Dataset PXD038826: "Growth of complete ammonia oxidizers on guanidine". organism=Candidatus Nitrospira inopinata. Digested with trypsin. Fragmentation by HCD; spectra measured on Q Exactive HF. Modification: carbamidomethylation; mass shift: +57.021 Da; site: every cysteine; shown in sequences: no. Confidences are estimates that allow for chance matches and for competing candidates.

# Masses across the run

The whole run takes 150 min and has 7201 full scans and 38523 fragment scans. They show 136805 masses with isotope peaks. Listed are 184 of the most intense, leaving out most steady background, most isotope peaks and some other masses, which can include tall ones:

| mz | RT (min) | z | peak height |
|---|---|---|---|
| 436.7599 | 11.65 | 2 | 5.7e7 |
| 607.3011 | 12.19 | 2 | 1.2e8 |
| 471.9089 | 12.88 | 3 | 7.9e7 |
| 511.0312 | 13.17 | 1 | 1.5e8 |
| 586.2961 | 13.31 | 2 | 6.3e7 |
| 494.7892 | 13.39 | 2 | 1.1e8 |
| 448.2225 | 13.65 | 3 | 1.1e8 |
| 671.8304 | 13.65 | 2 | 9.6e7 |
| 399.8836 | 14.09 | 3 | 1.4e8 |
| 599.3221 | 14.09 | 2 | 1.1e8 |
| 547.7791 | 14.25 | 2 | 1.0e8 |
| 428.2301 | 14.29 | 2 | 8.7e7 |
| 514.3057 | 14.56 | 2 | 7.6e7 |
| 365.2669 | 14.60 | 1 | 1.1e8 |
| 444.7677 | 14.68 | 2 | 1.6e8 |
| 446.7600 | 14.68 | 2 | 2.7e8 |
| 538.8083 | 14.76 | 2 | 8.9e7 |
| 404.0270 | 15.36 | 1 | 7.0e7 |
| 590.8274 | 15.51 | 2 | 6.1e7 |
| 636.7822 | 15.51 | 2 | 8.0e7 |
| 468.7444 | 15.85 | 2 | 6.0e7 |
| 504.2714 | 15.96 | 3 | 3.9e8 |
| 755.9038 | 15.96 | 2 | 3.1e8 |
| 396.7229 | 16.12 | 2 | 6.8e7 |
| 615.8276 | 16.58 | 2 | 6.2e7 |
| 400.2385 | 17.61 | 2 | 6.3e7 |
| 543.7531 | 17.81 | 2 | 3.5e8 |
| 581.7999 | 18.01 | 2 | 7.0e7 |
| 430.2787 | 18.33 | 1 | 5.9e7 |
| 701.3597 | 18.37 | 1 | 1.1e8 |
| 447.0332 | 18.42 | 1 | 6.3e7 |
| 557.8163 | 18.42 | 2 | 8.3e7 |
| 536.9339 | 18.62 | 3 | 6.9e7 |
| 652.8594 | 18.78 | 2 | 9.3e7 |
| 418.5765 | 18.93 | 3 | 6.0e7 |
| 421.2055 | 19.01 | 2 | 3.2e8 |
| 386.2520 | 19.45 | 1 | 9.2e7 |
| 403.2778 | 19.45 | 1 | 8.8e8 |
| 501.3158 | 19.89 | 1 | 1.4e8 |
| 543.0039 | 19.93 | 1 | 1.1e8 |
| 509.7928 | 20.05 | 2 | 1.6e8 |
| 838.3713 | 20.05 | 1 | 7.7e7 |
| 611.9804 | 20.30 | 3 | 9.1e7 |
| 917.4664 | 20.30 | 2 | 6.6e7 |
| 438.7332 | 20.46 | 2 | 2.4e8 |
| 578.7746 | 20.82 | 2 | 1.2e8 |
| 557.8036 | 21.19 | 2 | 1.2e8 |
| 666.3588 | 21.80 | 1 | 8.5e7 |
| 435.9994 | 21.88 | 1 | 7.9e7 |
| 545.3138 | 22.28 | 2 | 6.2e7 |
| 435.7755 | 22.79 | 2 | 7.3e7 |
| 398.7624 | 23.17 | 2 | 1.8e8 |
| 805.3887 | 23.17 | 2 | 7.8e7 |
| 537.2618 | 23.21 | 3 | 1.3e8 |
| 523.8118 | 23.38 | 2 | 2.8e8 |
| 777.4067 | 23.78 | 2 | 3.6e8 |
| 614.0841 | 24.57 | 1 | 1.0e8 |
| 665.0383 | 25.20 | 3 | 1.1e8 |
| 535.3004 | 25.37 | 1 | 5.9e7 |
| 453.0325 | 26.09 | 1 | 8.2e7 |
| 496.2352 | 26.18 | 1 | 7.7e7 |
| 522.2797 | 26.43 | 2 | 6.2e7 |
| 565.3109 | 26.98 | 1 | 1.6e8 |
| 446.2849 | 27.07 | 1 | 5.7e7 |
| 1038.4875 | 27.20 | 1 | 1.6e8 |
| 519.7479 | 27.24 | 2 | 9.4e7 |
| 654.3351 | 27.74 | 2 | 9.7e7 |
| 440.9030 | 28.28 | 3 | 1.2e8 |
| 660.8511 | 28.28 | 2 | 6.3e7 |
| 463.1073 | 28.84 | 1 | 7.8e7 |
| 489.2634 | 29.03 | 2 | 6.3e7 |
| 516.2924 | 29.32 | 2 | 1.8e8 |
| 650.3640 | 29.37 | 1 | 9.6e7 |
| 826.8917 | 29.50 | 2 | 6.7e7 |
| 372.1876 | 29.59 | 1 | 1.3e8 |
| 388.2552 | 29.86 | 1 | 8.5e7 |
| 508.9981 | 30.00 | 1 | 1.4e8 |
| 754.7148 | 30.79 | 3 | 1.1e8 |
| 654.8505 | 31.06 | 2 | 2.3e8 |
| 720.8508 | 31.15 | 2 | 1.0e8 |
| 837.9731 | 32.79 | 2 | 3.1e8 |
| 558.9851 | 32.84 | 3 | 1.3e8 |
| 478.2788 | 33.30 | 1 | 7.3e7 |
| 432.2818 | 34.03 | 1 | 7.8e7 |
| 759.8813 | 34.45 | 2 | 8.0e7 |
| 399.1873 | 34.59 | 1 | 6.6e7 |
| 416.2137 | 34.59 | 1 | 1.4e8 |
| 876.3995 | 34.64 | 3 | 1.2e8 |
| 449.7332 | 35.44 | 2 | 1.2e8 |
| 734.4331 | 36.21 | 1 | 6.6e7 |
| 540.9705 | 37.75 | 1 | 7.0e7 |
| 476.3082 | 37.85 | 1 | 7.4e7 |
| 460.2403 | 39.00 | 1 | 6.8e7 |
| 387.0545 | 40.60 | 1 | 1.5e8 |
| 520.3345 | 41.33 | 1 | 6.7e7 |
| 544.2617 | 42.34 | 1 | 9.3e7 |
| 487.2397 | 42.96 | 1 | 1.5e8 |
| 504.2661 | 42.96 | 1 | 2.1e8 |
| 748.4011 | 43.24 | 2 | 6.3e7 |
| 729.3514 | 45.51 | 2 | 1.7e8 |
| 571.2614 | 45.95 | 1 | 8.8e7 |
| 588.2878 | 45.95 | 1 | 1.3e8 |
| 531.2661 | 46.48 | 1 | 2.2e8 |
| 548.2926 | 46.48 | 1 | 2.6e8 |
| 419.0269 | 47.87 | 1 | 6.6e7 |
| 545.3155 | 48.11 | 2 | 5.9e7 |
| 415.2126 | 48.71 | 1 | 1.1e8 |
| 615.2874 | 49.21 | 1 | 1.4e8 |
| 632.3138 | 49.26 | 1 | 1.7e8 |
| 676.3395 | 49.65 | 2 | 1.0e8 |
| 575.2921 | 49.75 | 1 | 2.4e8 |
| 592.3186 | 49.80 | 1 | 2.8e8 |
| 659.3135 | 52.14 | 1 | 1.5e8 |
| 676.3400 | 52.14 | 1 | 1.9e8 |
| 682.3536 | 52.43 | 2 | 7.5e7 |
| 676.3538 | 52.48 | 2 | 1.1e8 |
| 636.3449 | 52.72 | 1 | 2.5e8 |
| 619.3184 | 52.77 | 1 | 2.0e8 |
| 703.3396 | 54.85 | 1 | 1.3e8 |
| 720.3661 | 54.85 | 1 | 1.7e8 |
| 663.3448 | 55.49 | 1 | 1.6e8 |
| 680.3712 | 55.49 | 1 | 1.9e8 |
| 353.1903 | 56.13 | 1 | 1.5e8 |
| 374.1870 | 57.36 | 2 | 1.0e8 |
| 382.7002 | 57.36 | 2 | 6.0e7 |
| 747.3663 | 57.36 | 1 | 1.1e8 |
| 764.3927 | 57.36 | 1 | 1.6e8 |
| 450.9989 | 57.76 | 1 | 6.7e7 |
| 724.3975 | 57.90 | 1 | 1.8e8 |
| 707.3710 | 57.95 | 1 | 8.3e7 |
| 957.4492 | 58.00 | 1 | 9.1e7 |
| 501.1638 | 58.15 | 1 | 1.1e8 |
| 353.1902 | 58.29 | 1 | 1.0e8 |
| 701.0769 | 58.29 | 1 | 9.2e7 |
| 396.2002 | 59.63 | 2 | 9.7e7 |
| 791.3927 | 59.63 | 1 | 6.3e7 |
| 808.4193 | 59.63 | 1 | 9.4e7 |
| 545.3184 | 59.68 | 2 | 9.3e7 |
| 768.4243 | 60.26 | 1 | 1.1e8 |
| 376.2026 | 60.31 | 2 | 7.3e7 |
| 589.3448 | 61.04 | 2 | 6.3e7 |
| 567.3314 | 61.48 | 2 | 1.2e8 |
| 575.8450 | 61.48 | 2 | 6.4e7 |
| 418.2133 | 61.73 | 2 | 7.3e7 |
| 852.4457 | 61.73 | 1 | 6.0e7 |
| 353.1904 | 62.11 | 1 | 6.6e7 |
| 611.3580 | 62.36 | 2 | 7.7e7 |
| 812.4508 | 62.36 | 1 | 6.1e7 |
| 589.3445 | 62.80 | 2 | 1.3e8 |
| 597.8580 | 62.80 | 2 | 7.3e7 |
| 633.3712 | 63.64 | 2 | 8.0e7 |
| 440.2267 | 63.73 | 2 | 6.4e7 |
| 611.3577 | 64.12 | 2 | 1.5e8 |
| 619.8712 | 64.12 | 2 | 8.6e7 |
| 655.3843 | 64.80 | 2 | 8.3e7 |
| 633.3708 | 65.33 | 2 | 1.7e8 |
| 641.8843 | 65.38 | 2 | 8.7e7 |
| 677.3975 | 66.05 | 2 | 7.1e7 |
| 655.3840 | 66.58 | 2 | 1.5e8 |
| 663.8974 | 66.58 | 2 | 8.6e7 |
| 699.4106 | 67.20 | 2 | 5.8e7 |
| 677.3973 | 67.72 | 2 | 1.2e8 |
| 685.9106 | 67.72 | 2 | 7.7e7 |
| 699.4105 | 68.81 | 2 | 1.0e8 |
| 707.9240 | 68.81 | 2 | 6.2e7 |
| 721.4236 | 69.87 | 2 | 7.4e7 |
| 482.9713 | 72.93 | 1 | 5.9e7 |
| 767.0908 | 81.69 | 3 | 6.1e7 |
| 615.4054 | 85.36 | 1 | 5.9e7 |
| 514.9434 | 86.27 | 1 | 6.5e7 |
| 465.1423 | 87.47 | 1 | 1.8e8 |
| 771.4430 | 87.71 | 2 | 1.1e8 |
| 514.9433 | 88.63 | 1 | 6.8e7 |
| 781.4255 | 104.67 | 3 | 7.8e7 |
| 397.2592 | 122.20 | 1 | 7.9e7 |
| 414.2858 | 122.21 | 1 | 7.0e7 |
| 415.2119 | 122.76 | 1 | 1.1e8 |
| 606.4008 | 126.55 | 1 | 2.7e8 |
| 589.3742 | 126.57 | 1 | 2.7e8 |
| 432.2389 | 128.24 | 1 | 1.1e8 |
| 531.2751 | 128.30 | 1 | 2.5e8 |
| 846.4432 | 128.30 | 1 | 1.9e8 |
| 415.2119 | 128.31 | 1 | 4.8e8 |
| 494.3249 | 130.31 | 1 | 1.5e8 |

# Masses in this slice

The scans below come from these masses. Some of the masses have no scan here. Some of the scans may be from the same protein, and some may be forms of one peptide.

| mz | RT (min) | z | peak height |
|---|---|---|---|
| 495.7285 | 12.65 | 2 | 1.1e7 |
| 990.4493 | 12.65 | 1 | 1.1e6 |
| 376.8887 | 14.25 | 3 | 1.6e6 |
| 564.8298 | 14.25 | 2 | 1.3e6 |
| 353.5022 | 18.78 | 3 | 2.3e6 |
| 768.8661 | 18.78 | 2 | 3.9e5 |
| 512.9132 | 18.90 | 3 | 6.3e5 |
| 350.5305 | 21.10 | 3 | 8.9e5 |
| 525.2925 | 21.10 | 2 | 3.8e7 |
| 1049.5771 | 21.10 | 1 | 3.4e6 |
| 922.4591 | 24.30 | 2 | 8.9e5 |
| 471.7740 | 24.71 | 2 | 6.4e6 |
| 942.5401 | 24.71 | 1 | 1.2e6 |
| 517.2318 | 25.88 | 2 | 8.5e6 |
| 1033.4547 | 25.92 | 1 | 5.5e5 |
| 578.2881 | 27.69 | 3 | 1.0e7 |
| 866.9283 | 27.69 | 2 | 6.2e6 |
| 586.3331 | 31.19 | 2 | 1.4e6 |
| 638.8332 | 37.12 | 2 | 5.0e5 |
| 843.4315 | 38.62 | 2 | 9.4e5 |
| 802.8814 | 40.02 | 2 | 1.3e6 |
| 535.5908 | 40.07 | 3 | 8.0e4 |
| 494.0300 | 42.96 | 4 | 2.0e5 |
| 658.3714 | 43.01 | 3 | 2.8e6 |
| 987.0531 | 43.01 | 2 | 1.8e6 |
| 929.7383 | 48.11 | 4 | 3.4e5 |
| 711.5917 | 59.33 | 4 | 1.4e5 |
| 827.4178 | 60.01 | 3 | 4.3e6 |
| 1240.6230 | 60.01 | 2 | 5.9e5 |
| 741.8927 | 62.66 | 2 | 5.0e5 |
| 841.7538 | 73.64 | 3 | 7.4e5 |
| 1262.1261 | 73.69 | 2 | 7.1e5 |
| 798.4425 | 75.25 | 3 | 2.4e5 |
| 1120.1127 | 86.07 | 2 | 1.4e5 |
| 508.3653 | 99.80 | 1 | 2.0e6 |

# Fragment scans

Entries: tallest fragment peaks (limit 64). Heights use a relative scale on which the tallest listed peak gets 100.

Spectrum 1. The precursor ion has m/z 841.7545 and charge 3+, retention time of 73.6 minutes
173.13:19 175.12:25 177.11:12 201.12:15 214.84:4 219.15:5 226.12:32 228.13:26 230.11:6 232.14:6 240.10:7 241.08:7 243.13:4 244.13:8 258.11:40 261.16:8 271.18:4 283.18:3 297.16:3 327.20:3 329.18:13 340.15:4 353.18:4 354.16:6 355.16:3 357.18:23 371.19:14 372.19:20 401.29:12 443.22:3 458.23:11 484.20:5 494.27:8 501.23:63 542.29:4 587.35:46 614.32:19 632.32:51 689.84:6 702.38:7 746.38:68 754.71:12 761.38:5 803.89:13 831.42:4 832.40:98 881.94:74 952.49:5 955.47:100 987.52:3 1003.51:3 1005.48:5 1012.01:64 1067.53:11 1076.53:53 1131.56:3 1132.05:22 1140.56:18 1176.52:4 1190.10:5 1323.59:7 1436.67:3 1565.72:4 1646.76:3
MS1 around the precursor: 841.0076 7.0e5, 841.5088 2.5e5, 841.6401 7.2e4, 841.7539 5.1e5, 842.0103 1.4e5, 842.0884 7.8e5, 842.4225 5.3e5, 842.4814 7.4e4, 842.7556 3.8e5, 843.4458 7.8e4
Suggested sequence: [+43.0058]-TVQELFVGDLDFEREDGELLR
Reliability: 90%
What each peak is:
y1: 175.12
b2-H2O: 226.12
int. VQ: 228.13
int. QE-CO: 230.11
int. QE-H2O: 240.10
int. EL: 243.13
b2: 244.13
int. QE: 258.11
y2-NH3: 271.18
int. QEL-H2O: 353.18
b3-NH3: 355.16
int. VQE: 357.18
int. QEL: 371.19
b3: 372.19
y3: 401.29
b4-NH3: 484.20
y8++: 494.27
b4: 501.23
y5: 587.35
b5: 614.32
y10++: 632.32
y11++: 689.84
y6: 702.38
y12++: 746.38
b6: 761.38
y13++: 803.89
y7: 831.42
y14++: 832.40
y15++: 881.94
y16++: 955.47
y8: 987.52
y17++: 1012.01
y18-H2O++: 1067.53
y18++: 1076.53
y19-H2O++: 1131.56
y19-NH3++: 1132.05
y19++: 1140.56
y20++: 1190.10
y14-NH3: 1646.76

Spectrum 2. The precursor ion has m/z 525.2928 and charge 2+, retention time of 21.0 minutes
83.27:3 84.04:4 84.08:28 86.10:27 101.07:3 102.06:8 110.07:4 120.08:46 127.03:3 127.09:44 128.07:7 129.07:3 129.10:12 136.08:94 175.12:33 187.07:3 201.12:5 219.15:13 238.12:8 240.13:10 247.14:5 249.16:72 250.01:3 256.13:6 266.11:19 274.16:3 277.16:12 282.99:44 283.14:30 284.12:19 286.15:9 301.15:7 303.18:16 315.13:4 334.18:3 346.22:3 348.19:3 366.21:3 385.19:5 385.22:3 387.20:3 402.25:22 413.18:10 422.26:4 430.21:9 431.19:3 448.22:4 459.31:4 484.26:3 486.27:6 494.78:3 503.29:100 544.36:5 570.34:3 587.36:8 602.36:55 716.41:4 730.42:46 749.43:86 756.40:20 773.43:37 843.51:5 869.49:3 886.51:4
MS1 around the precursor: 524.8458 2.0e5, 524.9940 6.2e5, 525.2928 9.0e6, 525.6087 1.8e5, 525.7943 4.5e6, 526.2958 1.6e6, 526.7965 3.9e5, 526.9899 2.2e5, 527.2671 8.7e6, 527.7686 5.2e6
Suggested sequence: YLGEQIK[+43.0058]R
Reliability: 90%
What each peak is:
immonium E-H2O: 84.04
immonium L/I: 86.10
immonium Q: 101.07
immonium E: 102.06
immonium Y: 136.08
y1: 175.12
a2: 249.16
b2: 277.16
int. GEQ: 315.13
b3: 334.18
y2: 346.22
y3: 459.31
y4-NH3: 570.34
y4: 587.36
y5: 716.41
y6-NH3: 756.40
y6: 773.43
y7-NH3: 869.49
y7: 886.51

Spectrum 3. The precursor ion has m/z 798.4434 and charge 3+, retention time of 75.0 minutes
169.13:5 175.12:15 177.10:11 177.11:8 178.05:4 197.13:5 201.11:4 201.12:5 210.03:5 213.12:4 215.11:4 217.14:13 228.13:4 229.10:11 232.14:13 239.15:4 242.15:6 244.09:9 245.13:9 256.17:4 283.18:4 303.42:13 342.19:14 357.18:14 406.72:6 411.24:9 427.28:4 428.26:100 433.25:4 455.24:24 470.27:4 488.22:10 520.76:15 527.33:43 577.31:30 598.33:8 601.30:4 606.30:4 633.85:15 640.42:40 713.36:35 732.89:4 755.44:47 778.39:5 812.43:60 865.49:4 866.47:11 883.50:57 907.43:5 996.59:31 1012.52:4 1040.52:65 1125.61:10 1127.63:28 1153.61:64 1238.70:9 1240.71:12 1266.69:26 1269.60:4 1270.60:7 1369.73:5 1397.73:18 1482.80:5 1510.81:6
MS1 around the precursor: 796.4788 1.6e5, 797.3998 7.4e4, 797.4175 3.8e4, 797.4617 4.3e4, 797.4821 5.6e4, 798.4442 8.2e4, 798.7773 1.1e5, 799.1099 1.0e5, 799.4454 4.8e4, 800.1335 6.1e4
Suggested sequence: RLNVDDVPMLIMLQDIVPVGR
Reliability: 99%
What each peak is:
int. VP-CO: 169.13
y1: 175.12
int. VP: 197.13
int. PM-CO: 201.11
y2-NH3: 215.11
int. ML-CO: 217.14
int. LN: 228.13
int. PM: 229.10
y2: 232.14
int. LQ: 242.15
int. QD: 244.09
int. ML: 245.13
int. PML: 342.19
int. LQD: 357.18
b7++: 406.72
y4-NH3: 411.24
y4: 428.26
y8-H2O++: 433.25
b8++: 455.24
int. LQDI: 470.27
int. MLQD: 488.22
b9++: 520.76
y5: 527.33
b10++: 577.31
b5: 598.33
b11++: 633.85
y6: 640.42
b6: 713.36
y7: 755.44
b7: 812.43
y8-H2O: 865.49
y8-NH3: 866.47
y8: 883.50
y9: 996.59
a9: 1012.52
b9: 1040.52
a10: 1125.61
y10: 1127.63
b10: 1153.61
a11: 1238.70
y11: 1240.71
b11: 1266.69
a12: 1369.73
b12: 1397.73
b13: 1510.81

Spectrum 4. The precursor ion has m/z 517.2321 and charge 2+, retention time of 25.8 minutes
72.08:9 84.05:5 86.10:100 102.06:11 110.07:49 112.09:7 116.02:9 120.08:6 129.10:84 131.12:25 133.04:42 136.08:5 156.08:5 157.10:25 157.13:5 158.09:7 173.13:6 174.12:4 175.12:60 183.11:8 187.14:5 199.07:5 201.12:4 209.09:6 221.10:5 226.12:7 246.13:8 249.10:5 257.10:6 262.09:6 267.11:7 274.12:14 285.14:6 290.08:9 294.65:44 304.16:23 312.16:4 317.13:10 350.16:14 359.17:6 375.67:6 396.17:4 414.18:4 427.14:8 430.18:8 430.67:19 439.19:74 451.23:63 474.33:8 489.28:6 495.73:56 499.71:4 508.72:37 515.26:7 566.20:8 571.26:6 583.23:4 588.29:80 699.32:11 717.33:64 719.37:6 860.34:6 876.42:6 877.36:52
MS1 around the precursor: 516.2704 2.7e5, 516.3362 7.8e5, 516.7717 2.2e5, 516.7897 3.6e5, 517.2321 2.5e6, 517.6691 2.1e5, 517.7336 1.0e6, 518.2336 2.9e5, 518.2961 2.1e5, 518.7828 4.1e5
Suggested sequence: [+43.0058]-LCEHFER
Reliability: 90%
What each peak is:
immonium E-H2O: 84.05
immonium L/I: 86.10
immonium E: 102.06
immonium H: 110.07
immonium R-NH3: 112.09
immonium F: 120.08
a1: 129.10
immonium C(cam): 133.04
b1: 157.10
y1-NH3: 158.09
y1: 175.12
int. EH-H2O: 249.10
int. CE-CO: 262.09
int. EH: 267.11
int. HF: 285.14
int. CE: 290.08
y4++: 294.65
y2: 304.16
b2: 317.13
y5-H2O++: 350.16
y5++: 359.17
int. EHF-H2O: 396.17
int. EHF: 414.18
int. CEH: 427.14
y6-NH3++: 430.67
y6++: 439.19
y3: 451.23
parent-NH3++: 508.72
y4-NH3: 571.26
b4: 583.23
y4: 588.29
y5-H2O: 699.32
y5: 717.33
y6-NH3: 860.34
y6: 877.36

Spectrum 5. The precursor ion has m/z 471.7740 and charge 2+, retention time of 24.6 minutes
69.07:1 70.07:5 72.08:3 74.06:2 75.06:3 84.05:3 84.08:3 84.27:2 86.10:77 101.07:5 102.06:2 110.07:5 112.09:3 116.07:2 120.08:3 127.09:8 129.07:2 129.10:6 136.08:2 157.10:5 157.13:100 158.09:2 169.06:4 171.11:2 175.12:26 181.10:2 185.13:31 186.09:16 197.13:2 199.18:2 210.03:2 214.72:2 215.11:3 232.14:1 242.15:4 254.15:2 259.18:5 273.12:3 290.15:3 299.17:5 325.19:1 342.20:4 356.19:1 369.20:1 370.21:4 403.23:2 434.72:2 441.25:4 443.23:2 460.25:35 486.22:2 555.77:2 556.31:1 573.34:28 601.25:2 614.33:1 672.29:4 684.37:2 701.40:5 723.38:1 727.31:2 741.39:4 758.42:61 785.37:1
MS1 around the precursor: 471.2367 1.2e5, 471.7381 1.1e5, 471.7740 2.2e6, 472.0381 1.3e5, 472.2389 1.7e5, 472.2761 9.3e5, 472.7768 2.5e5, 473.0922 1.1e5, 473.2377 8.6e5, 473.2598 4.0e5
Suggested sequence: AIGQIGLDR
Reliability: 99%
What each peak is:
immonium Q-NH3: 84.05
immonium L/I: 86.10
immonium Q: 101.07
immonium R-NH3: 112.09
a2: 157.13
y1-NH3: 158.09
int. IG: 171.11
y1: 175.12
b2: 185.13
int. GQ: 186.09
b3: 242.15
y2-NH3: 273.12
y2: 290.15
int. IGQ: 299.17
y6-H2O++: 342.20
int. GQIG: 356.19
b4: 370.21
y3: 403.23
y4-NH3: 443.23
y4: 460.25
y5-NH3: 556.31
y5: 573.34
y6-NH3: 684.37
y6: 701.40
y7-NH3: 741.39
y7: 758.42

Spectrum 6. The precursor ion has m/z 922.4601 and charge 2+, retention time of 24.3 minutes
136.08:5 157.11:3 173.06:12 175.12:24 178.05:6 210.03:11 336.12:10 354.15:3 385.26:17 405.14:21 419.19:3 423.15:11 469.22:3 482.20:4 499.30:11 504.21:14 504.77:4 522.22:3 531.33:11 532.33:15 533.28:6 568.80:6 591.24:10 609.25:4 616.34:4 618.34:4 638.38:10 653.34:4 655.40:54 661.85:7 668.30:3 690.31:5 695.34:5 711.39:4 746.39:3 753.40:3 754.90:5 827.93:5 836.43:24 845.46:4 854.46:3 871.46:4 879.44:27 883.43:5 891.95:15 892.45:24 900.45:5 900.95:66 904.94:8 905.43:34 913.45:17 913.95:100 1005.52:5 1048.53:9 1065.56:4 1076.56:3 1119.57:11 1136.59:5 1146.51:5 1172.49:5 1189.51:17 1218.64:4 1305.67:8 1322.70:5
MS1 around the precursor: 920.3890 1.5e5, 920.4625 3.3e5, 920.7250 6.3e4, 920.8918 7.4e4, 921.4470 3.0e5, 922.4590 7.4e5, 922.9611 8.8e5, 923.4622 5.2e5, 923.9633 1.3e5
Suggested sequence: unknown

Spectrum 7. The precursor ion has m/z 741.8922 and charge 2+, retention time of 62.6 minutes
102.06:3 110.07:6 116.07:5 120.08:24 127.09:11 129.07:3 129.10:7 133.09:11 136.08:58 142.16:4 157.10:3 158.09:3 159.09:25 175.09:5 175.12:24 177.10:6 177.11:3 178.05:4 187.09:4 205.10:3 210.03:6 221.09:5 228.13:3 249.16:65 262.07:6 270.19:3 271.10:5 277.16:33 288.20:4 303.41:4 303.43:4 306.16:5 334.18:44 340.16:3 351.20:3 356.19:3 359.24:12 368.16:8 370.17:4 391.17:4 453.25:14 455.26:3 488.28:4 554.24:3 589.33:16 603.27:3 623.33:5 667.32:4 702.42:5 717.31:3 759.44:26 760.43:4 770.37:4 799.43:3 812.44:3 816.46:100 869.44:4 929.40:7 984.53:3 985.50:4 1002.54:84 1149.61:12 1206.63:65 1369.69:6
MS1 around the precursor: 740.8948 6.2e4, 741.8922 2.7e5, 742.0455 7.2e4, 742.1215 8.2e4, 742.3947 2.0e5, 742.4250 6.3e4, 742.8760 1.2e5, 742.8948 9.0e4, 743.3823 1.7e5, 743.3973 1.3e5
Suggested sequence: LYGFWGGLTEALR
Reliability: 99%
What each peak is:
immonium E: 102.06
immonium F: 120.08
immonium Y: 136.08
y1-NH3: 158.09
immonium W: 159.09
y1: 175.12
int. GF-CO: 177.10
int. GF: 205.10
int. YG: 221.09
int. GGL: 228.13
a2: 249.16
y2-H2O: 270.19
b2: 277.16
y2: 288.20
b3: 334.18
y3: 359.24
int. YGF: 368.16
int. GFW: 391.17
y4: 488.28
int. YGFW: 554.24
y5: 589.33
b5: 667.32
y6: 702.42
y7: 759.44
y8-NH3: 799.43
y8: 816.46
y9-H2O: 984.53
y9-NH3: 985.50
y9: 1002.54
y10: 1149.61
y11: 1206.63
y12: 1369.69

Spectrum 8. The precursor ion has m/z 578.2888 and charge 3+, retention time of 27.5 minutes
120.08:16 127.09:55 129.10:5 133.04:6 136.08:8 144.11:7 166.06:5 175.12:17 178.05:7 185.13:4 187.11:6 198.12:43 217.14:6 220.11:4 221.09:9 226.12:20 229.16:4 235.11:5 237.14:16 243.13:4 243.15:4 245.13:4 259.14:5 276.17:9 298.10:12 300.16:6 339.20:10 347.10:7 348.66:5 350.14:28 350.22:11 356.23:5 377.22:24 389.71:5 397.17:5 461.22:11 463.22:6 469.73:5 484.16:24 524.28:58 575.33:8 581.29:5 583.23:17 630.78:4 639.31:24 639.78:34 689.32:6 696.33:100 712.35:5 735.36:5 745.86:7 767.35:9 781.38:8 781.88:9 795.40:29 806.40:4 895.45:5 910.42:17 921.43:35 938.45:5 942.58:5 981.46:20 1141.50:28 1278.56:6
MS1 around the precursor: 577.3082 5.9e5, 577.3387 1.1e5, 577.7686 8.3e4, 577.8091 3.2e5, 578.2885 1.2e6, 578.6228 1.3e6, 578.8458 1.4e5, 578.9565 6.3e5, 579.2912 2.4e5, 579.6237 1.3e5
Suggested sequence: [+43.0058]-KAIVHCADVGDFTTR
Reliability: 80%
Close rivals: K[+43.0058]AIVHCADVGDFTTR 10%
The doubt is over which residue is modified.
What each peak is for the leading candidate:
immonium F: 120.08
immonium C(cam): 133.04
a1: 144.11
y1: 175.12
int. AI: 185.13
b2-NH3: 226.12
int. VH: 237.14
b2: 243.15
y2-NH3: 259.14
y2: 276.17
int. HC: 298.10
b3-NH3: 339.20
int. CAD: 347.10
int. IVH: 350.22
b3: 356.23
y3: 377.22
int. VHC: 397.17
b8-NH3++: 461.22
b8++: 469.73
int. HCAD: 484.16
y4: 524.28
b5-NH3: 575.33
y11-H2O++: 630.78
y5: 639.31
y11++: 639.78
y12++: 689.32
y6: 696.33
b6-NH3: 735.36
y13++: 745.86
y14++: 781.38
y14++ isotope: 781.88
y7: 795.40
b7-NH3: 806.40
y8: 910.42
b8-NH3: 921.43
b8: 938.45
y9: 981.46
y10: 1141.50
y11: 1278.56

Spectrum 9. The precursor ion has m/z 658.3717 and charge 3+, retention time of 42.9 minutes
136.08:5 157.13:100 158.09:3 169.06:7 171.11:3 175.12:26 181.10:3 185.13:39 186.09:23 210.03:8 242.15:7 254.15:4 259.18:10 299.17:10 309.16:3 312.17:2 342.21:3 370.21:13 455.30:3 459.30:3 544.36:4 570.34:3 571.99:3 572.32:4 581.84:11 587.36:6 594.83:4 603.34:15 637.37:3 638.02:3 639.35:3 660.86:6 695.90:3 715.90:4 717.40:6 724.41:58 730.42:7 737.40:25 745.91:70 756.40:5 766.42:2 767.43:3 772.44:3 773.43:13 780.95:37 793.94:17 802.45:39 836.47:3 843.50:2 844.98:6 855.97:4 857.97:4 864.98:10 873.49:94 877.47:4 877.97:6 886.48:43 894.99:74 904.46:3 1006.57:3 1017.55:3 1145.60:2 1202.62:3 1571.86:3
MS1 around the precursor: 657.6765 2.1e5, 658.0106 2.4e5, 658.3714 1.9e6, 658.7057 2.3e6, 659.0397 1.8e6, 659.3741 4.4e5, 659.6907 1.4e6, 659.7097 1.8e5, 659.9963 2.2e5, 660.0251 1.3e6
Against scan 2, this peptide measures about 923.52 Da heavier. Recurring here: scan 2's y1, y3, y4 and y6.
Suggested sequence: AIGQIGLDRYLGEQIK[+43.0058]R
Reliability: 85%
What each peak is:
immonium Y: 136.08
a2: 157.13
y1-NH3: 158.09
int. IG: 171.11
y1: 175.12
b2: 185.13
int. GQ: 186.09
b3: 242.15
int. IGQ: 299.17
a4: 342.21
b4: 370.21
y3: 459.30
y4-NH3: 570.34
y4: 587.36
y9-NH3++: 594.83
y9++: 603.34
y10++: 660.86
y11++: 717.40
y12-NH3++: 737.40
y12++: 745.91
y6-NH3: 756.40
y6: 773.43
y13-NH3++: 793.94
y13++: 802.45
y14-NH3++: 857.97
y15-NH3++: 886.48
y15++: 894.99

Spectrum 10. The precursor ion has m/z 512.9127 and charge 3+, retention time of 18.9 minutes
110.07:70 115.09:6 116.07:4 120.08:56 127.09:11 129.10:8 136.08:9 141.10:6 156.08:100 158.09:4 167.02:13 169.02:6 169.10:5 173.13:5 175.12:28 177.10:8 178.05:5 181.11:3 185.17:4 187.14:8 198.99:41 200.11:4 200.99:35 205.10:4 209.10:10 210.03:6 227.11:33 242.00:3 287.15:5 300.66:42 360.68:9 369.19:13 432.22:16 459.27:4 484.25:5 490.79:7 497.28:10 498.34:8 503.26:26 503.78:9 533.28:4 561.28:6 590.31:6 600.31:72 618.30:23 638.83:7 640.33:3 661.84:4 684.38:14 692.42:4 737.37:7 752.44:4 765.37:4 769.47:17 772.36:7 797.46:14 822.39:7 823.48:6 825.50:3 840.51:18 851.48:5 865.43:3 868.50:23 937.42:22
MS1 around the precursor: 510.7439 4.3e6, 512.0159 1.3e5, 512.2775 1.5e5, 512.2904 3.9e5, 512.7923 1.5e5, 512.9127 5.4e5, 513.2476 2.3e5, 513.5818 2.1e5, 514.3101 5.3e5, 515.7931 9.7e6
Suggested sequence: FREQGFGDPAQER
Reliability: 99%
What each peak is:
immonium F: 120.08
y1-NH3: 158.09
y1: 175.12
b2-NH3: 287.15
y5++: 300.66
y3: 432.22
y4: 503.26
a4: 533.28
b4: 561.28
a5: 590.31
y5: 600.31
b5: 618.30
a6: 737.37
b6: 765.37
y7: 772.36
b7: 822.39
b8: 937.42

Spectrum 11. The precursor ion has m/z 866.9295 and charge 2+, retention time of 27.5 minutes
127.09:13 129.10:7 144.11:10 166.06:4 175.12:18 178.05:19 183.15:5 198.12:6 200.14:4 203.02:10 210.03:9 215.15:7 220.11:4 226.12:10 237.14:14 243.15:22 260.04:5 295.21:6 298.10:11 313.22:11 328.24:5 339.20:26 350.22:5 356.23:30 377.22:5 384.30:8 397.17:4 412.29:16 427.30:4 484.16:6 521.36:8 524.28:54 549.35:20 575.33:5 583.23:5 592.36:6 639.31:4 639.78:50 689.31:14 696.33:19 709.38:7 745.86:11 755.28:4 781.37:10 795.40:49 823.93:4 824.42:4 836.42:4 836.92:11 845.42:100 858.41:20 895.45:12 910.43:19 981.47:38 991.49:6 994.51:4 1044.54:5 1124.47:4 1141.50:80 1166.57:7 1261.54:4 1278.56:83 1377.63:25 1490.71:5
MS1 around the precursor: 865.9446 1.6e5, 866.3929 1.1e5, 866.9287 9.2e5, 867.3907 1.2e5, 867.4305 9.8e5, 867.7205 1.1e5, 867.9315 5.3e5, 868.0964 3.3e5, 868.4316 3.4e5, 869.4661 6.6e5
Suggested sequence: K[+43.0058]AIVHCADVGDFTTR
Reliability: 50%
Close rivals: [+43.0058]-KAIVHCADVGDFTTR 40%
The doubt is over which residue is modified.
What each peak is for the leading candidate:
a1: 144.11
y1: 175.12
a2: 215.15
b2-NH3: 226.12
int. VH: 237.14
b2: 243.15
int. HC: 298.10
a3: 328.24
b3-NH3: 339.20
int. IVH: 350.22
b3: 356.23
y3: 377.22
int. VHC: 397.17
int. HCAD: 484.16
y4: 524.28
b5-NH3: 575.33
b5: 592.36
y5: 639.31
y11++: 639.78
y12++: 689.31
y6: 696.33
y13++: 745.86
y14++: 781.37
y7: 795.40
parent-NH3++: 858.41
y8: 910.43
y9: 981.47
y10-NH3: 1124.47
y10: 1141.50
y11-NH3: 1261.54
y11: 1278.56
y12: 1377.63
y13: 1490.71

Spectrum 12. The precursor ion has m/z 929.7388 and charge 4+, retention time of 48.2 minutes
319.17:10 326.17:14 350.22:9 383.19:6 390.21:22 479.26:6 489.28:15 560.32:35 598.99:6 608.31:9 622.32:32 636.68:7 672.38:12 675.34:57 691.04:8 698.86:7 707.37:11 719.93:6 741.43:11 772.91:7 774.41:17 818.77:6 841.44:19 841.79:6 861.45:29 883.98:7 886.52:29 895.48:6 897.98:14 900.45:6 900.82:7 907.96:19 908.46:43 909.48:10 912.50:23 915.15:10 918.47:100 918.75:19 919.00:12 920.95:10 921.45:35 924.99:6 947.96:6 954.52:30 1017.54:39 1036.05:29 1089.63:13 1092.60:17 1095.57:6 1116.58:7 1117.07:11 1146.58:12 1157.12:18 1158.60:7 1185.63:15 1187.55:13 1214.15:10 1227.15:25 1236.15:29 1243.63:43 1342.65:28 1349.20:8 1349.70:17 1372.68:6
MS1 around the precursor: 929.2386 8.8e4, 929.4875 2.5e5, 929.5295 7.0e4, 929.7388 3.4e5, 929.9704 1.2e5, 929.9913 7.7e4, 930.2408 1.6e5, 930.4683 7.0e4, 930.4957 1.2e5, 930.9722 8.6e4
Suggested sequence: LVHEEVKHSSGLLDHILYLEGTPEVGSVDAVASGR at M+2
Reliability: 99%
What each peak is:
y3: 319.17
int. PEV: 326.17
b3: 350.22
int. PEVG: 383.19
y4: 390.21
b4: 479.26
y5: 489.28
y6: 560.32
b16+++: 598.99
b5: 608.31
y13++: 622.32
b17+++: 636.68
y7: 675.34
b18+++: 691.04
b6: 707.37
b14++: 772.91
y8: 774.41
b15++: 841.44
y9: 861.45
b16++: 897.98
y10-H2O: 900.45
y10: 918.47
b17++: 954.52
y11: 1017.54
b18++: 1036.05
b19++: 1092.60
b20++: 1157.12
b21++: 1185.63
b22-H2O++: 1227.15
b22++: 1236.15
y13: 1243.63
b24++: 1349.20
b24++ isotope: 1349.70

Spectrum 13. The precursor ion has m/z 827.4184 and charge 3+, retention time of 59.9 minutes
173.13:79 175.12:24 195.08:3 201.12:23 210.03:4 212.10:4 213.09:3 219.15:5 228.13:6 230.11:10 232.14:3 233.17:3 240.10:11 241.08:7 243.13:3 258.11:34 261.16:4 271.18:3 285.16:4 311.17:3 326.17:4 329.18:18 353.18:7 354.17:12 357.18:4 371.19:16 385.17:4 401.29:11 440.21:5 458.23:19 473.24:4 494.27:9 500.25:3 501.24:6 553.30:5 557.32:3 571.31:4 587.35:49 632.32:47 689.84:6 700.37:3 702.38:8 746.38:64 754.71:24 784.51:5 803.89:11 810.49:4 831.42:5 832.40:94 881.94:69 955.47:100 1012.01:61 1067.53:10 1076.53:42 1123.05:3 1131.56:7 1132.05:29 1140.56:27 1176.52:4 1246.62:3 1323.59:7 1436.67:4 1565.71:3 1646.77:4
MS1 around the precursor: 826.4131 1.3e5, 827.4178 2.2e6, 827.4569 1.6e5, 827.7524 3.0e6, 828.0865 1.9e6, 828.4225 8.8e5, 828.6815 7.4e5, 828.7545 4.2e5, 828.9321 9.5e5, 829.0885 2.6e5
Compared with scan 1, this peptide measures about 43.01 Da lighter. The peaks in common include scan 1's y12++, y13++, y14++, y15++, y16++, y17++, y18++ and y19++. Shifted by that mass: that scan's b2 to 201.12, b3 to 329.18, b4 to 458.23, b5 to 571.31.
Suggested sequence: TVQELFVGDLDFEREDGELLR
Reliability: 99%
What each peak is:
a2: 173.13
y1: 175.12
b2: 201.12
int. VQ: 228.13
int. QE-CO: 230.11
int. LF-CO: 233.17
int. QE-H2O: 240.10
int. EL: 243.13
int. QE: 258.11
int. LF: 261.16
y2-NH3: 271.18
b3-H2O: 311.17
b3: 329.18
int. QEL-H2O: 353.18
int. VQE: 357.18
int. QEL: 371.19
y3: 401.29
b4-H2O: 440.21
b4: 458.23
y8++: 494.27
b5-H2O: 553.30
b5: 571.31
y5: 587.35
y10++: 632.32
y11++: 689.84
b6-H2O: 700.37
y6: 702.38
y12++: 746.38
y13++: 803.89
y7: 831.42
y14++: 832.40
y15++: 881.94
y16++: 955.47
y17++: 1012.01
y18-H2O++: 1067.53
y18++: 1076.53
y19-H2O++: 1131.56
y19-NH3++: 1132.05
y19++: 1140.56
y10-NH3: 1246.62
y14-NH3: 1646.77

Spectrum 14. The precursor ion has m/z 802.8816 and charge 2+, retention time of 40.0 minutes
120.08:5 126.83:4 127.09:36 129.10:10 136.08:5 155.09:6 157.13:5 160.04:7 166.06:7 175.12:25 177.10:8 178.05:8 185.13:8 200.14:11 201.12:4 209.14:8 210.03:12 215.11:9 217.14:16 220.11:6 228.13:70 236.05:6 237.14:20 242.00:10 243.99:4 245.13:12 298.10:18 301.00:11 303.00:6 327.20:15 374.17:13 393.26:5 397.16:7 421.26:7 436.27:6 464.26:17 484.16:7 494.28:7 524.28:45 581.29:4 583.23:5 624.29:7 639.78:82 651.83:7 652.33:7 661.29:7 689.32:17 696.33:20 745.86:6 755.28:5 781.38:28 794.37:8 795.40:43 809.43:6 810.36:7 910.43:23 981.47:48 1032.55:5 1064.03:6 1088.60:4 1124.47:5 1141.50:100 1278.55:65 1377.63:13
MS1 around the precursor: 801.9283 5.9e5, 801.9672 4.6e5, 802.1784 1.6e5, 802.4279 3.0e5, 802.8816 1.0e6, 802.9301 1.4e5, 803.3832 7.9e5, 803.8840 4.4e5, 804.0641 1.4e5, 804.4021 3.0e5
Suggested sequence: [+43.0058]-AIVHCADVGDFTTR
Reliability: 85%
What each peak is:
immonium F: 120.08
y1: 175.12
a2: 200.14
int. VH-CO: 209.14
b2: 228.13
int. VH: 237.14
int. HC: 298.10
b3: 327.20
int. VHC: 397.16
a4: 436.27
b4: 464.26
int. HCAD: 484.16
y4: 524.28
b5: 624.29
y11++: 639.78
y12++: 689.32
y6: 696.33
y13++: 745.86
parent-NH3++: 794.37
y7: 795.40
b7: 810.36
y8: 910.43
y9: 981.47
y10-NH3: 1124.47
y10: 1141.50
y11: 1278.55
y12: 1377.63

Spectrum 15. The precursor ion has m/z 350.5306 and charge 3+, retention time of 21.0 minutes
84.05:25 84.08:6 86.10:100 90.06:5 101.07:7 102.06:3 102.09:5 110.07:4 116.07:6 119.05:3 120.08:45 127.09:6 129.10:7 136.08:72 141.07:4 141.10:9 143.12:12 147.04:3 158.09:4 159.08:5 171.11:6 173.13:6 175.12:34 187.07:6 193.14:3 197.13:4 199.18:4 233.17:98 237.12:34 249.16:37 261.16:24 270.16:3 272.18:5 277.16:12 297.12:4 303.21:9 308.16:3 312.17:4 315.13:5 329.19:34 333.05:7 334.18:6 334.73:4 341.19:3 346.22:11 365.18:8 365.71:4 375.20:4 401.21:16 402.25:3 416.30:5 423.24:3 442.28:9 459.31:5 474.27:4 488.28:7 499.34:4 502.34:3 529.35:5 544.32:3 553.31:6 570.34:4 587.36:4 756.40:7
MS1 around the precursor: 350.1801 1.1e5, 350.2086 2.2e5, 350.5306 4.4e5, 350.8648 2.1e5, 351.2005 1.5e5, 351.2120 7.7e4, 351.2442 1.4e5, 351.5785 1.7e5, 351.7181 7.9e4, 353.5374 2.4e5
The same neutral mass as scan 2, at another charge and at about the same time. The peaks in common include that scan's b2, b3, y1, y2, y3 and y4.
Suggested sequence: YLGEQIK[+43.0058]R
Reliability: 90%
What each peak is:
immonium E-H2O: 84.05
immonium L/I: 86.10
immonium Q: 101.07
immonium E: 102.06
immonium Y: 136.08
int. LG-CO: 143.12
y1-NH3: 158.09
int. GE-CO: 159.08
int. LG: 171.11
y1: 175.12
int. GE: 187.07
a2: 249.16
b2: 277.16
int. GEQ-H2O: 297.12
int. GEQ: 315.13
y2-NH3: 329.19
b3: 334.18
y2: 346.22
y3-NH3: 442.28
y3: 459.31
y4-NH3: 570.34
y4: 587.36
y6-NH3: 756.40

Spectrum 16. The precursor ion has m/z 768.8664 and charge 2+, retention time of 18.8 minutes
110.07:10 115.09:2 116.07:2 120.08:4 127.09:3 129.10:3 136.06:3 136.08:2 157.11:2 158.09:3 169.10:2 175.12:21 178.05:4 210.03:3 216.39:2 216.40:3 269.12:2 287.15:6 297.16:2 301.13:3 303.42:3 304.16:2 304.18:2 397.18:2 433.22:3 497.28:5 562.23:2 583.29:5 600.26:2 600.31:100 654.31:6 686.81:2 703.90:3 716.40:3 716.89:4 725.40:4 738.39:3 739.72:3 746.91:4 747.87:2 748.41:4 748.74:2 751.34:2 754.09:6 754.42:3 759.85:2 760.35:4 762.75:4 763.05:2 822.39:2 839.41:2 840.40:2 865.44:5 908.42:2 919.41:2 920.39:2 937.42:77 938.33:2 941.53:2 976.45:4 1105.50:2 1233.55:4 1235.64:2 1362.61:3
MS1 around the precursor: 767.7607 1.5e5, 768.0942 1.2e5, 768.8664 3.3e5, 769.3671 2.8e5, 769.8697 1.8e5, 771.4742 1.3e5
Same neutral mass as scan 10, in a different charge state and at about the same time. Shared peaks include that scan's b7, b8, y1 and y5.
Suggested sequence: FREQGFGDPAQER
Reliability: 99%
What each peak is:
immonium F: 120.08
y1-H2O: 157.11
y1-NH3: 158.09
int. PA: 169.10
y1: 175.12
b2-NH3: 287.15
int. PAQ: 297.16
y2: 304.16
b2: 304.18
b3: 433.22
y5-NH3: 583.29
y5: 600.31
y12-NH3++: 686.81
parent-H2O++: 759.85
parent-NH3++: 760.35
b7: 822.39
y8: 919.41
b8-NH3: 920.39
b8: 937.42
y9: 976.45
b10: 1105.50
b11: 1233.55
b12: 1362.61

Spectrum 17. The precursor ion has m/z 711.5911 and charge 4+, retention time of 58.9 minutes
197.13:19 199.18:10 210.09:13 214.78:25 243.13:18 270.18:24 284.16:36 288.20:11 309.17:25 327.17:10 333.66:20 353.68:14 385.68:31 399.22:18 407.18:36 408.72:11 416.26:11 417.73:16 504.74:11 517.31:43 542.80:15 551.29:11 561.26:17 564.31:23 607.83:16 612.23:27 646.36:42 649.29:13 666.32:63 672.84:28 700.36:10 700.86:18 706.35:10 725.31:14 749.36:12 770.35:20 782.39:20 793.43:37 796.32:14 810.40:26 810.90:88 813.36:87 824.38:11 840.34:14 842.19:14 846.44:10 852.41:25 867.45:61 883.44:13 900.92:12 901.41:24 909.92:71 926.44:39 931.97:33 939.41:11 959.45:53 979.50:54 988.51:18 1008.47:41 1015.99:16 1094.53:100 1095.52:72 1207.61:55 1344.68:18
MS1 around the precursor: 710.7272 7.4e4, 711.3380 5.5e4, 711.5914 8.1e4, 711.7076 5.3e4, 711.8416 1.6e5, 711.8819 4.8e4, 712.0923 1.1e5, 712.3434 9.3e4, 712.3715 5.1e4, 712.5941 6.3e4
Suggested sequence: HK[+43.0058]LEDM[+15.9949]IVDTEEHIDWFETQLR
Reliability: 80%
Close rivals: [+43.0058]-HKLEDM[+15.9949]IVDTEEHIDWFETQLR 10%
The doubt is over which residue is modified.
What each peak is for the leading candidate:
int. LE: 243.13
y2: 288.20
b2: 309.17
b5++: 333.66
b6++: 407.18
y3: 416.26
y4: 517.31
b4: 551.29
y5: 646.36
b5-NH3: 649.29
b5: 666.32
y10++: 672.84
b6-CH4SO: 749.36
y6: 793.43
b6: 813.36
y13++: 852.41
y14-H2O++: 900.92
y14-NH3++: 901.41
y14++: 909.92
b7: 926.44
y15++: 959.45
y7: 979.50
y16++: 1015.99
y8: 1094.53
y9: 1207.61
y10: 1344.68

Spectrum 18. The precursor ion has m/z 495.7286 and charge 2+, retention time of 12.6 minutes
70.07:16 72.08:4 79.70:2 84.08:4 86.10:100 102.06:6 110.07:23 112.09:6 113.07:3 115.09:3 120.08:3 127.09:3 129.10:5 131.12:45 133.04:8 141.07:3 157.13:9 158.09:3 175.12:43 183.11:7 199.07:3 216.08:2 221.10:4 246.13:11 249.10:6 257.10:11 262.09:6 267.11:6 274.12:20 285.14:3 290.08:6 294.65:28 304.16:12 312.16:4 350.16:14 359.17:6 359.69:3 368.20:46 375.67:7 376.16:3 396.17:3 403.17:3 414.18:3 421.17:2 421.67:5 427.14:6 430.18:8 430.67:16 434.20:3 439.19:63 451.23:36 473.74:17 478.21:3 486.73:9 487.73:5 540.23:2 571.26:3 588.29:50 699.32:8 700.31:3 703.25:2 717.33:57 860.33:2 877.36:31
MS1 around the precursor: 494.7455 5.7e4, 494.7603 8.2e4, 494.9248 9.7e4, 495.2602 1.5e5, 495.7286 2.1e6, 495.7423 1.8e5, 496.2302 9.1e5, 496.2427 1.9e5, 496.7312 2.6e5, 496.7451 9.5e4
Compared with scan 4, this peptide measures about 43.01 Da lighter. The peaks in common include scan 4's y2, y3, y4, y4++, y5, y5++, y6 and y6++. Moved by the same mass: scan 4's b2 to 274.12, b4 to 540.23.
Suggested sequence: LCEHFER
Reliability: 99%
What each peak is:
immonium L/I: 86.10
immonium E: 102.06
immonium H: 110.07
immonium R-NH3: 112.09
immonium F: 120.08
immonium C(cam): 133.04
y1-NH3: 158.09
y1: 175.12
a2: 246.13
int. EH-H2O: 249.10
int. CE-CO: 262.09
int. EH: 267.11
b2: 274.12
int. HF: 285.14
int. CE: 290.08
y4++: 294.65
y2: 304.16
y5-H2O++: 350.16
y5++: 359.17
int. EHF-H2O: 396.17
b3: 403.17
int. EHF: 414.18
int. CEH: 427.14
y6-H2O++: 430.18
y6-NH3++: 430.67
y3-NH3: 434.20
y6++: 439.19
y3: 451.23
b4: 540.23
y4-NH3: 571.26
y4: 588.29
y5-H2O: 699.32
y5-NH3: 700.31
y5: 717.33
y6-NH3: 860.33
y6: 877.36

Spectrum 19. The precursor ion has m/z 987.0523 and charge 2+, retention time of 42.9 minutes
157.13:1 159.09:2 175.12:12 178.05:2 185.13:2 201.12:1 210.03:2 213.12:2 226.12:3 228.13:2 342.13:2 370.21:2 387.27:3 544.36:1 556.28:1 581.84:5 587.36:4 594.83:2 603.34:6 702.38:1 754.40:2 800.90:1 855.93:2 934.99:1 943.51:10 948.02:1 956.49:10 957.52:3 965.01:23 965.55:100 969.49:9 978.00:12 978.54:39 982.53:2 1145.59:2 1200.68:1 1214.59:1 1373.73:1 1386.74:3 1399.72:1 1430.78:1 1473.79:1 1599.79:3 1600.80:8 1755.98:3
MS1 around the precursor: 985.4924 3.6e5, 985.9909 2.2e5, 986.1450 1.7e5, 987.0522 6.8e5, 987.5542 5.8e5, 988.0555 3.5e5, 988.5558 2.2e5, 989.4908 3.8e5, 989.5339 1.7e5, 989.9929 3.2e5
Suggested sequence: AIGQIGLDRYLGEQIK[+43.0058]R
Reliability: 40%
What each peak is:
a2: 157.13
y1: 175.12
b2: 185.13
b4: 370.21
y9-NH3++: 594.83
y9++: 603.34
parent-NH3++: 978.54
b11: 1200.68
b13: 1386.74
y12-NH3: 1473.79

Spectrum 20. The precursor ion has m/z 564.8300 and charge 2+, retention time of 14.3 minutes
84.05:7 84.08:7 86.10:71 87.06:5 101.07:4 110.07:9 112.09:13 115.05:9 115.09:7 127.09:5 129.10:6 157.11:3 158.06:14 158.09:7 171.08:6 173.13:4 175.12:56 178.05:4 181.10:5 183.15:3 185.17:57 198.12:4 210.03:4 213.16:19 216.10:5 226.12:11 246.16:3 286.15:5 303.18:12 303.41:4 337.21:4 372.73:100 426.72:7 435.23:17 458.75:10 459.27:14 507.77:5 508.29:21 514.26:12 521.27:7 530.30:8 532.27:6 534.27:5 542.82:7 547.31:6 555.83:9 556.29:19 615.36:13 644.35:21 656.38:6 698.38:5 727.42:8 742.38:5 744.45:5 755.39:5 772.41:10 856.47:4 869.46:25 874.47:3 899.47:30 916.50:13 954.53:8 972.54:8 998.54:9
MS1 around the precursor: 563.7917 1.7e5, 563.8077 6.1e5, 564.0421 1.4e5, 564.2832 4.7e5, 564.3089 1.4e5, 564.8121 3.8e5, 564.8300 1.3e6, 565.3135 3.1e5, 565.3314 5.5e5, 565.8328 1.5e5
Suggested sequence: IVGDATQLRR
Reliability: 98%
What each peak is:
immonium Q-NH3: 84.05
immonium L/I: 86.10
immonium Q: 101.07
immonium R-NH3: 112.09
y1-H2O: 157.11
y1-NH3: 158.09
y1: 175.12
a2: 185.17
b2: 213.16
y5++: 337.21
y6++: 372.73
y8++: 458.75
y9++: 508.29
parent-H2O++: 555.83
y5-NH3: 656.38
y6-NH3: 727.42
y6: 744.45
y8-NH3: 899.47
y8: 916.50
b9: 954.53
y9-NH3: 998.54

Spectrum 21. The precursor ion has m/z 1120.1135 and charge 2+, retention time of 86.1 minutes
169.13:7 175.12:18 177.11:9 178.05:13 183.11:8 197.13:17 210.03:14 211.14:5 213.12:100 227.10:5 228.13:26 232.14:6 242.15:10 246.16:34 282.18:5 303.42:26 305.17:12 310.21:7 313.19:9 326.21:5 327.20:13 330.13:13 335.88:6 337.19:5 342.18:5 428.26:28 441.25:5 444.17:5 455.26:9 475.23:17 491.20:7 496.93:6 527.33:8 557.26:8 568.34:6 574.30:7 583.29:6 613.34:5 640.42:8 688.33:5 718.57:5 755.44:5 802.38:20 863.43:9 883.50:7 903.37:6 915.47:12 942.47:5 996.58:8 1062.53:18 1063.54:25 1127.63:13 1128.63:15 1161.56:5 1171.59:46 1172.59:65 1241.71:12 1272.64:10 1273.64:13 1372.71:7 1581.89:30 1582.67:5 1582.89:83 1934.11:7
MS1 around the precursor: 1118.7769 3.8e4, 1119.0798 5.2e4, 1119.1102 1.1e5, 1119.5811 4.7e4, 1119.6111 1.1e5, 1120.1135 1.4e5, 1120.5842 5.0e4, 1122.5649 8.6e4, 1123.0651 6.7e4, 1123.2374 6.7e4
Suggested sequence: LNVDDVPMLIMLQDIVPVGR at M+2
Reliability: 99%
What each peak is:
y1: 175.12
b2: 228.13
y2: 232.14
b3: 327.20
y4: 428.26
y5: 527.33
b5: 557.26
y6: 640.42
y7: 755.44
y8: 883.50
y9: 996.58
y10: 1127.63
y10 isotope: 1128.63
y14: 1581.89
y14 isotope: 1582.89

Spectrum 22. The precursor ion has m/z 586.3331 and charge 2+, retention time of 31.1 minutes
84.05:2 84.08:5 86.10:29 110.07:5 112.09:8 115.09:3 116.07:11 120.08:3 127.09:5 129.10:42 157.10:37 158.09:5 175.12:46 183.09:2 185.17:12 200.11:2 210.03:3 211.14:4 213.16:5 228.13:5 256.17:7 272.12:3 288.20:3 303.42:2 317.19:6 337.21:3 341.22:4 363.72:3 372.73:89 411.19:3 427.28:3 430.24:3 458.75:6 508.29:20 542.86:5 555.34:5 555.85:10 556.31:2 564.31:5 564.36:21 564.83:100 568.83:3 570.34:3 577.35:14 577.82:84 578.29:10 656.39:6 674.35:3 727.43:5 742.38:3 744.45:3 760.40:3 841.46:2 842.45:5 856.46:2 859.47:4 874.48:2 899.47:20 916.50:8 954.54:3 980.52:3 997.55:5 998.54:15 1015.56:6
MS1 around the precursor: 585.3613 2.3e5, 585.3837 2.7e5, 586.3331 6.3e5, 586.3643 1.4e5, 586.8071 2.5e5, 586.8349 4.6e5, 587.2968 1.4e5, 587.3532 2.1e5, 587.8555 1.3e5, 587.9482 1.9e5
Relative to scan 20, this peptide measures about 43.01 Da heavier. Recurring here: scan 20's y1, y5++, y6, y6++, y8, y8++ and y9++. Moved by the same mass: scan 20's b2 to 256.17, b9 to 997.55.
Suggested sequence: [+43.0058]-IVGDATQLRR
Reliability: 85%
What each peak is:
immonium Q-NH3: 84.05
immonium L/I: 86.10
immonium R-NH3: 112.09
a1: 129.10
b1: 157.10
y1-NH3: 158.09
y1: 175.12
b2: 256.17
int. VGD: 272.12
y5++: 337.21
y6-H2O++: 363.72
y6++: 372.73
y3-NH3: 427.28
y7++: 430.24
y8++: 458.75
y9++: 508.29
y4-NH3: 555.34
parent-NH3++: 577.82
y5-NH3: 656.39
y6-NH3: 727.43
y6: 744.45
y7-NH3: 842.45
y7: 859.47
y8-NH3: 899.47
y8: 916.50
b9-NH3: 980.52
b9: 997.55
y9-NH3: 998.54
y9: 1015.56

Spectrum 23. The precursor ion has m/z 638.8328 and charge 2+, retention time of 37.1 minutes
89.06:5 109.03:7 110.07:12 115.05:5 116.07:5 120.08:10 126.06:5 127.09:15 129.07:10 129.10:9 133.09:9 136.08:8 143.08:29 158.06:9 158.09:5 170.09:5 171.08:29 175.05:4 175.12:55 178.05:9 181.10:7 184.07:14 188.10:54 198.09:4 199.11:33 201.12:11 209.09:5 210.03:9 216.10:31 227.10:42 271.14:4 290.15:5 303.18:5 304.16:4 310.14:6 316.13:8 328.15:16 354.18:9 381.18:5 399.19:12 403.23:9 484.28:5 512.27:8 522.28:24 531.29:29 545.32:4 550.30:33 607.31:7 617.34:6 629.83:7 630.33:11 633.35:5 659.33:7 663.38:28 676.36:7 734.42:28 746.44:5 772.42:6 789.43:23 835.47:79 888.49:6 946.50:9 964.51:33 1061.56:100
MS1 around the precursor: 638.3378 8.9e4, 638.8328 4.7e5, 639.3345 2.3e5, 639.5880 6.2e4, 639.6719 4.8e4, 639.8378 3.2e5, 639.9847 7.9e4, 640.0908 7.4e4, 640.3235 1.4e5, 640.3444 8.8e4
Suggested sequence: NTPETAIFLDR
Reliability: 99%
What each peak is:
immonium F: 120.08
y1-NH3: 158.09
y1: 175.12
int. TP-H2O: 181.10
a2: 188.10
b2-H2O: 198.09
int. TP: 199.11
int. PE-H2O: 209.09
b2: 216.10
int. PE: 227.10
y2: 290.15
int. TPE-H2O: 310.14
int. TPE: 328.15
int. PETA: 399.19
y3: 403.23
int. PETAI: 512.27
y9-H2O++: 522.28
y9++: 531.29
y4: 550.30
parent-H2O++: 629.83
y5: 663.38
y6: 734.42
y7: 835.47
y8-H2O: 946.50
y8: 964.51
y9: 1061.56

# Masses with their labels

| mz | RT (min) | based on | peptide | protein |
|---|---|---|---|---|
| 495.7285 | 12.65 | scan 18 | LCEHFER | bfrA |
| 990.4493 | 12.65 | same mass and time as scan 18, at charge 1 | LCEHFER | bfrA |
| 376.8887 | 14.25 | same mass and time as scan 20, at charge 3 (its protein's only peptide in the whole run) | IVGDATQLRR | Cyclophilin TM1367-like domain-containing protein (A0A0S4KZI2) (rests on one peptide) |
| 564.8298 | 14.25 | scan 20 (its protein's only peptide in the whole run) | IVGDATQLRR | Cyclophilin TM1367-like domain-containing protein (A0A0S4KZI2) (rests on one peptide) |
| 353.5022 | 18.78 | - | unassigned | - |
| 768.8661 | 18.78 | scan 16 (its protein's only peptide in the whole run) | FREQGFGDPAQER | Uncharacterized protein (A0A0S4L0R7) (rests on one peptide) |
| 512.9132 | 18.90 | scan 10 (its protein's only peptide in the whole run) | FREQGFGDPAQER | Uncharacterized protein (A0A0S4L0R7) (rests on one peptide) |
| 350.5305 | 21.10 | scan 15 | YLGEQIK[+43.0058]R | bfrA |
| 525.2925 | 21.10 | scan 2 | YLGEQIK[+43.0058]R | bfrA |
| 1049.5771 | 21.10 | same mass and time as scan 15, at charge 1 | YLGEQIK[+43.0058]R | bfrA |
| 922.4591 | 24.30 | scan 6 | unassigned | - |
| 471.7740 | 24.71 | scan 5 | AIGQIGLDR | bfrA |
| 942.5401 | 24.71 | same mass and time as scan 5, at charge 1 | AIGQIGLDR | bfrA |
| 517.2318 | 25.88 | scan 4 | [+43.0058]-LCEHFER | bfrA |
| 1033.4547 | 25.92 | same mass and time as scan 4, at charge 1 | [+43.0058]-LCEHFER | bfrA |
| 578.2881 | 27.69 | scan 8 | [+43.0058]-KAIVHCADVGDFTTR (site uncertain) | bfrA |
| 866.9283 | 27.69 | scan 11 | K[+43.0058]AIVHCADVGDFTTR (site uncertain) | bfrA |
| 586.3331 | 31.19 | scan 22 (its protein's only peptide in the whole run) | [+43.0058]-IVGDATQLRR | Cyclophilin TM1367-like domain-containing protein (A0A0S4KZI2) (rests on one peptide) |
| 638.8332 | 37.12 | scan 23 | NTPETAIFLDR | tcmO |
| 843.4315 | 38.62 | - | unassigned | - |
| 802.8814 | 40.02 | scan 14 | [+43.0058]-AIVHCADVGDFTTR | bfrA |
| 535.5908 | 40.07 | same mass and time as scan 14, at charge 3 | [+43.0058]-AIVHCADVGDFTTR | bfrA |
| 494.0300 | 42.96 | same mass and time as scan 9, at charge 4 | AIGQIGLDRYLGEQIK[+43.0058]R | bfrA |
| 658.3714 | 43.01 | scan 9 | AIGQIGLDRYLGEQIK[+43.0058]R | bfrA |
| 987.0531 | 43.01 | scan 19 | AIGQIGLDRYLGEQIK[+43.0058]R (only a guess) | bfrA, if the peptide is right |
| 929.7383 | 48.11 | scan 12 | LVHEEVKHSSGLLDHILYLEGTPEVGSVDAVASGR at M+2 | bfrA |
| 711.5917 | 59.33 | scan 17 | HK[+43.0058]LEDM[+15.9949]IVDTEEHIDWFETQLR (site uncertain) | bfrA |
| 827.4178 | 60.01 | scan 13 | TVQELFVGDLDFEREDGELLR | bfrA |
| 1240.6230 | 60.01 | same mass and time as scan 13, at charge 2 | TVQELFVGDLDFEREDGELLR | bfrA |
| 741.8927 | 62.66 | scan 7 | LYGFWGGLTEALR | tcmO |
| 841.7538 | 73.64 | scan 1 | [+43.0058]-TVQELFVGDLDFEREDGELLR | bfrA |
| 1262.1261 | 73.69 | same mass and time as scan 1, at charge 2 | [+43.0058]-TVQELFVGDLDFEREDGELLR | bfrA |
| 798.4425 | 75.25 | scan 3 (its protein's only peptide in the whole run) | RLNVDDVPMLIMLQDIVPVGR | Gamma-butyrobetaine hydroxylase-like N-terminal domain-containing protein (A0A0S4KSM1) (rests on one peptide) |
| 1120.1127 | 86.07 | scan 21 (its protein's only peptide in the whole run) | LNVDDVPMLIMLQDIVPVGR at M+2 | Gamma-butyrobetaine hydroxylase-like N-terminal domain-containing protein (A0A0S4KSM1) (rests on one peptide) |
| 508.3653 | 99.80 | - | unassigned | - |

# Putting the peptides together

- Scans 1, 2, 4, 5, 8, 9, 11, 12, 13, 14, 15, 17 and 18: 9 peptides of Bacterioferritin (bfrA, A0A0S4KWQ3, Candidatus Nitrospira). These scans cover residues 40-156 of its 156 residues. Scan 19 may belong here too.
- Scans 3 and 21: 2 peptides of Gamma-butyrobetaine hydroxylase-like N-terminal domain-containing protein (NITINOP_2379, A0A0S4KSM1, Candidatus Nitrospira). These scans cover residues 54-74 of its 118 residues.
- Scans 7 and 23: 2 peptides of Tetracenomycin polyketide synthesis 8-O-methyl transferase TcmO (tcmO, A0A0S4KWI4, Candidatus Nitrospira). These scans cover residues 79-89 and 106-118 of its 337 residues.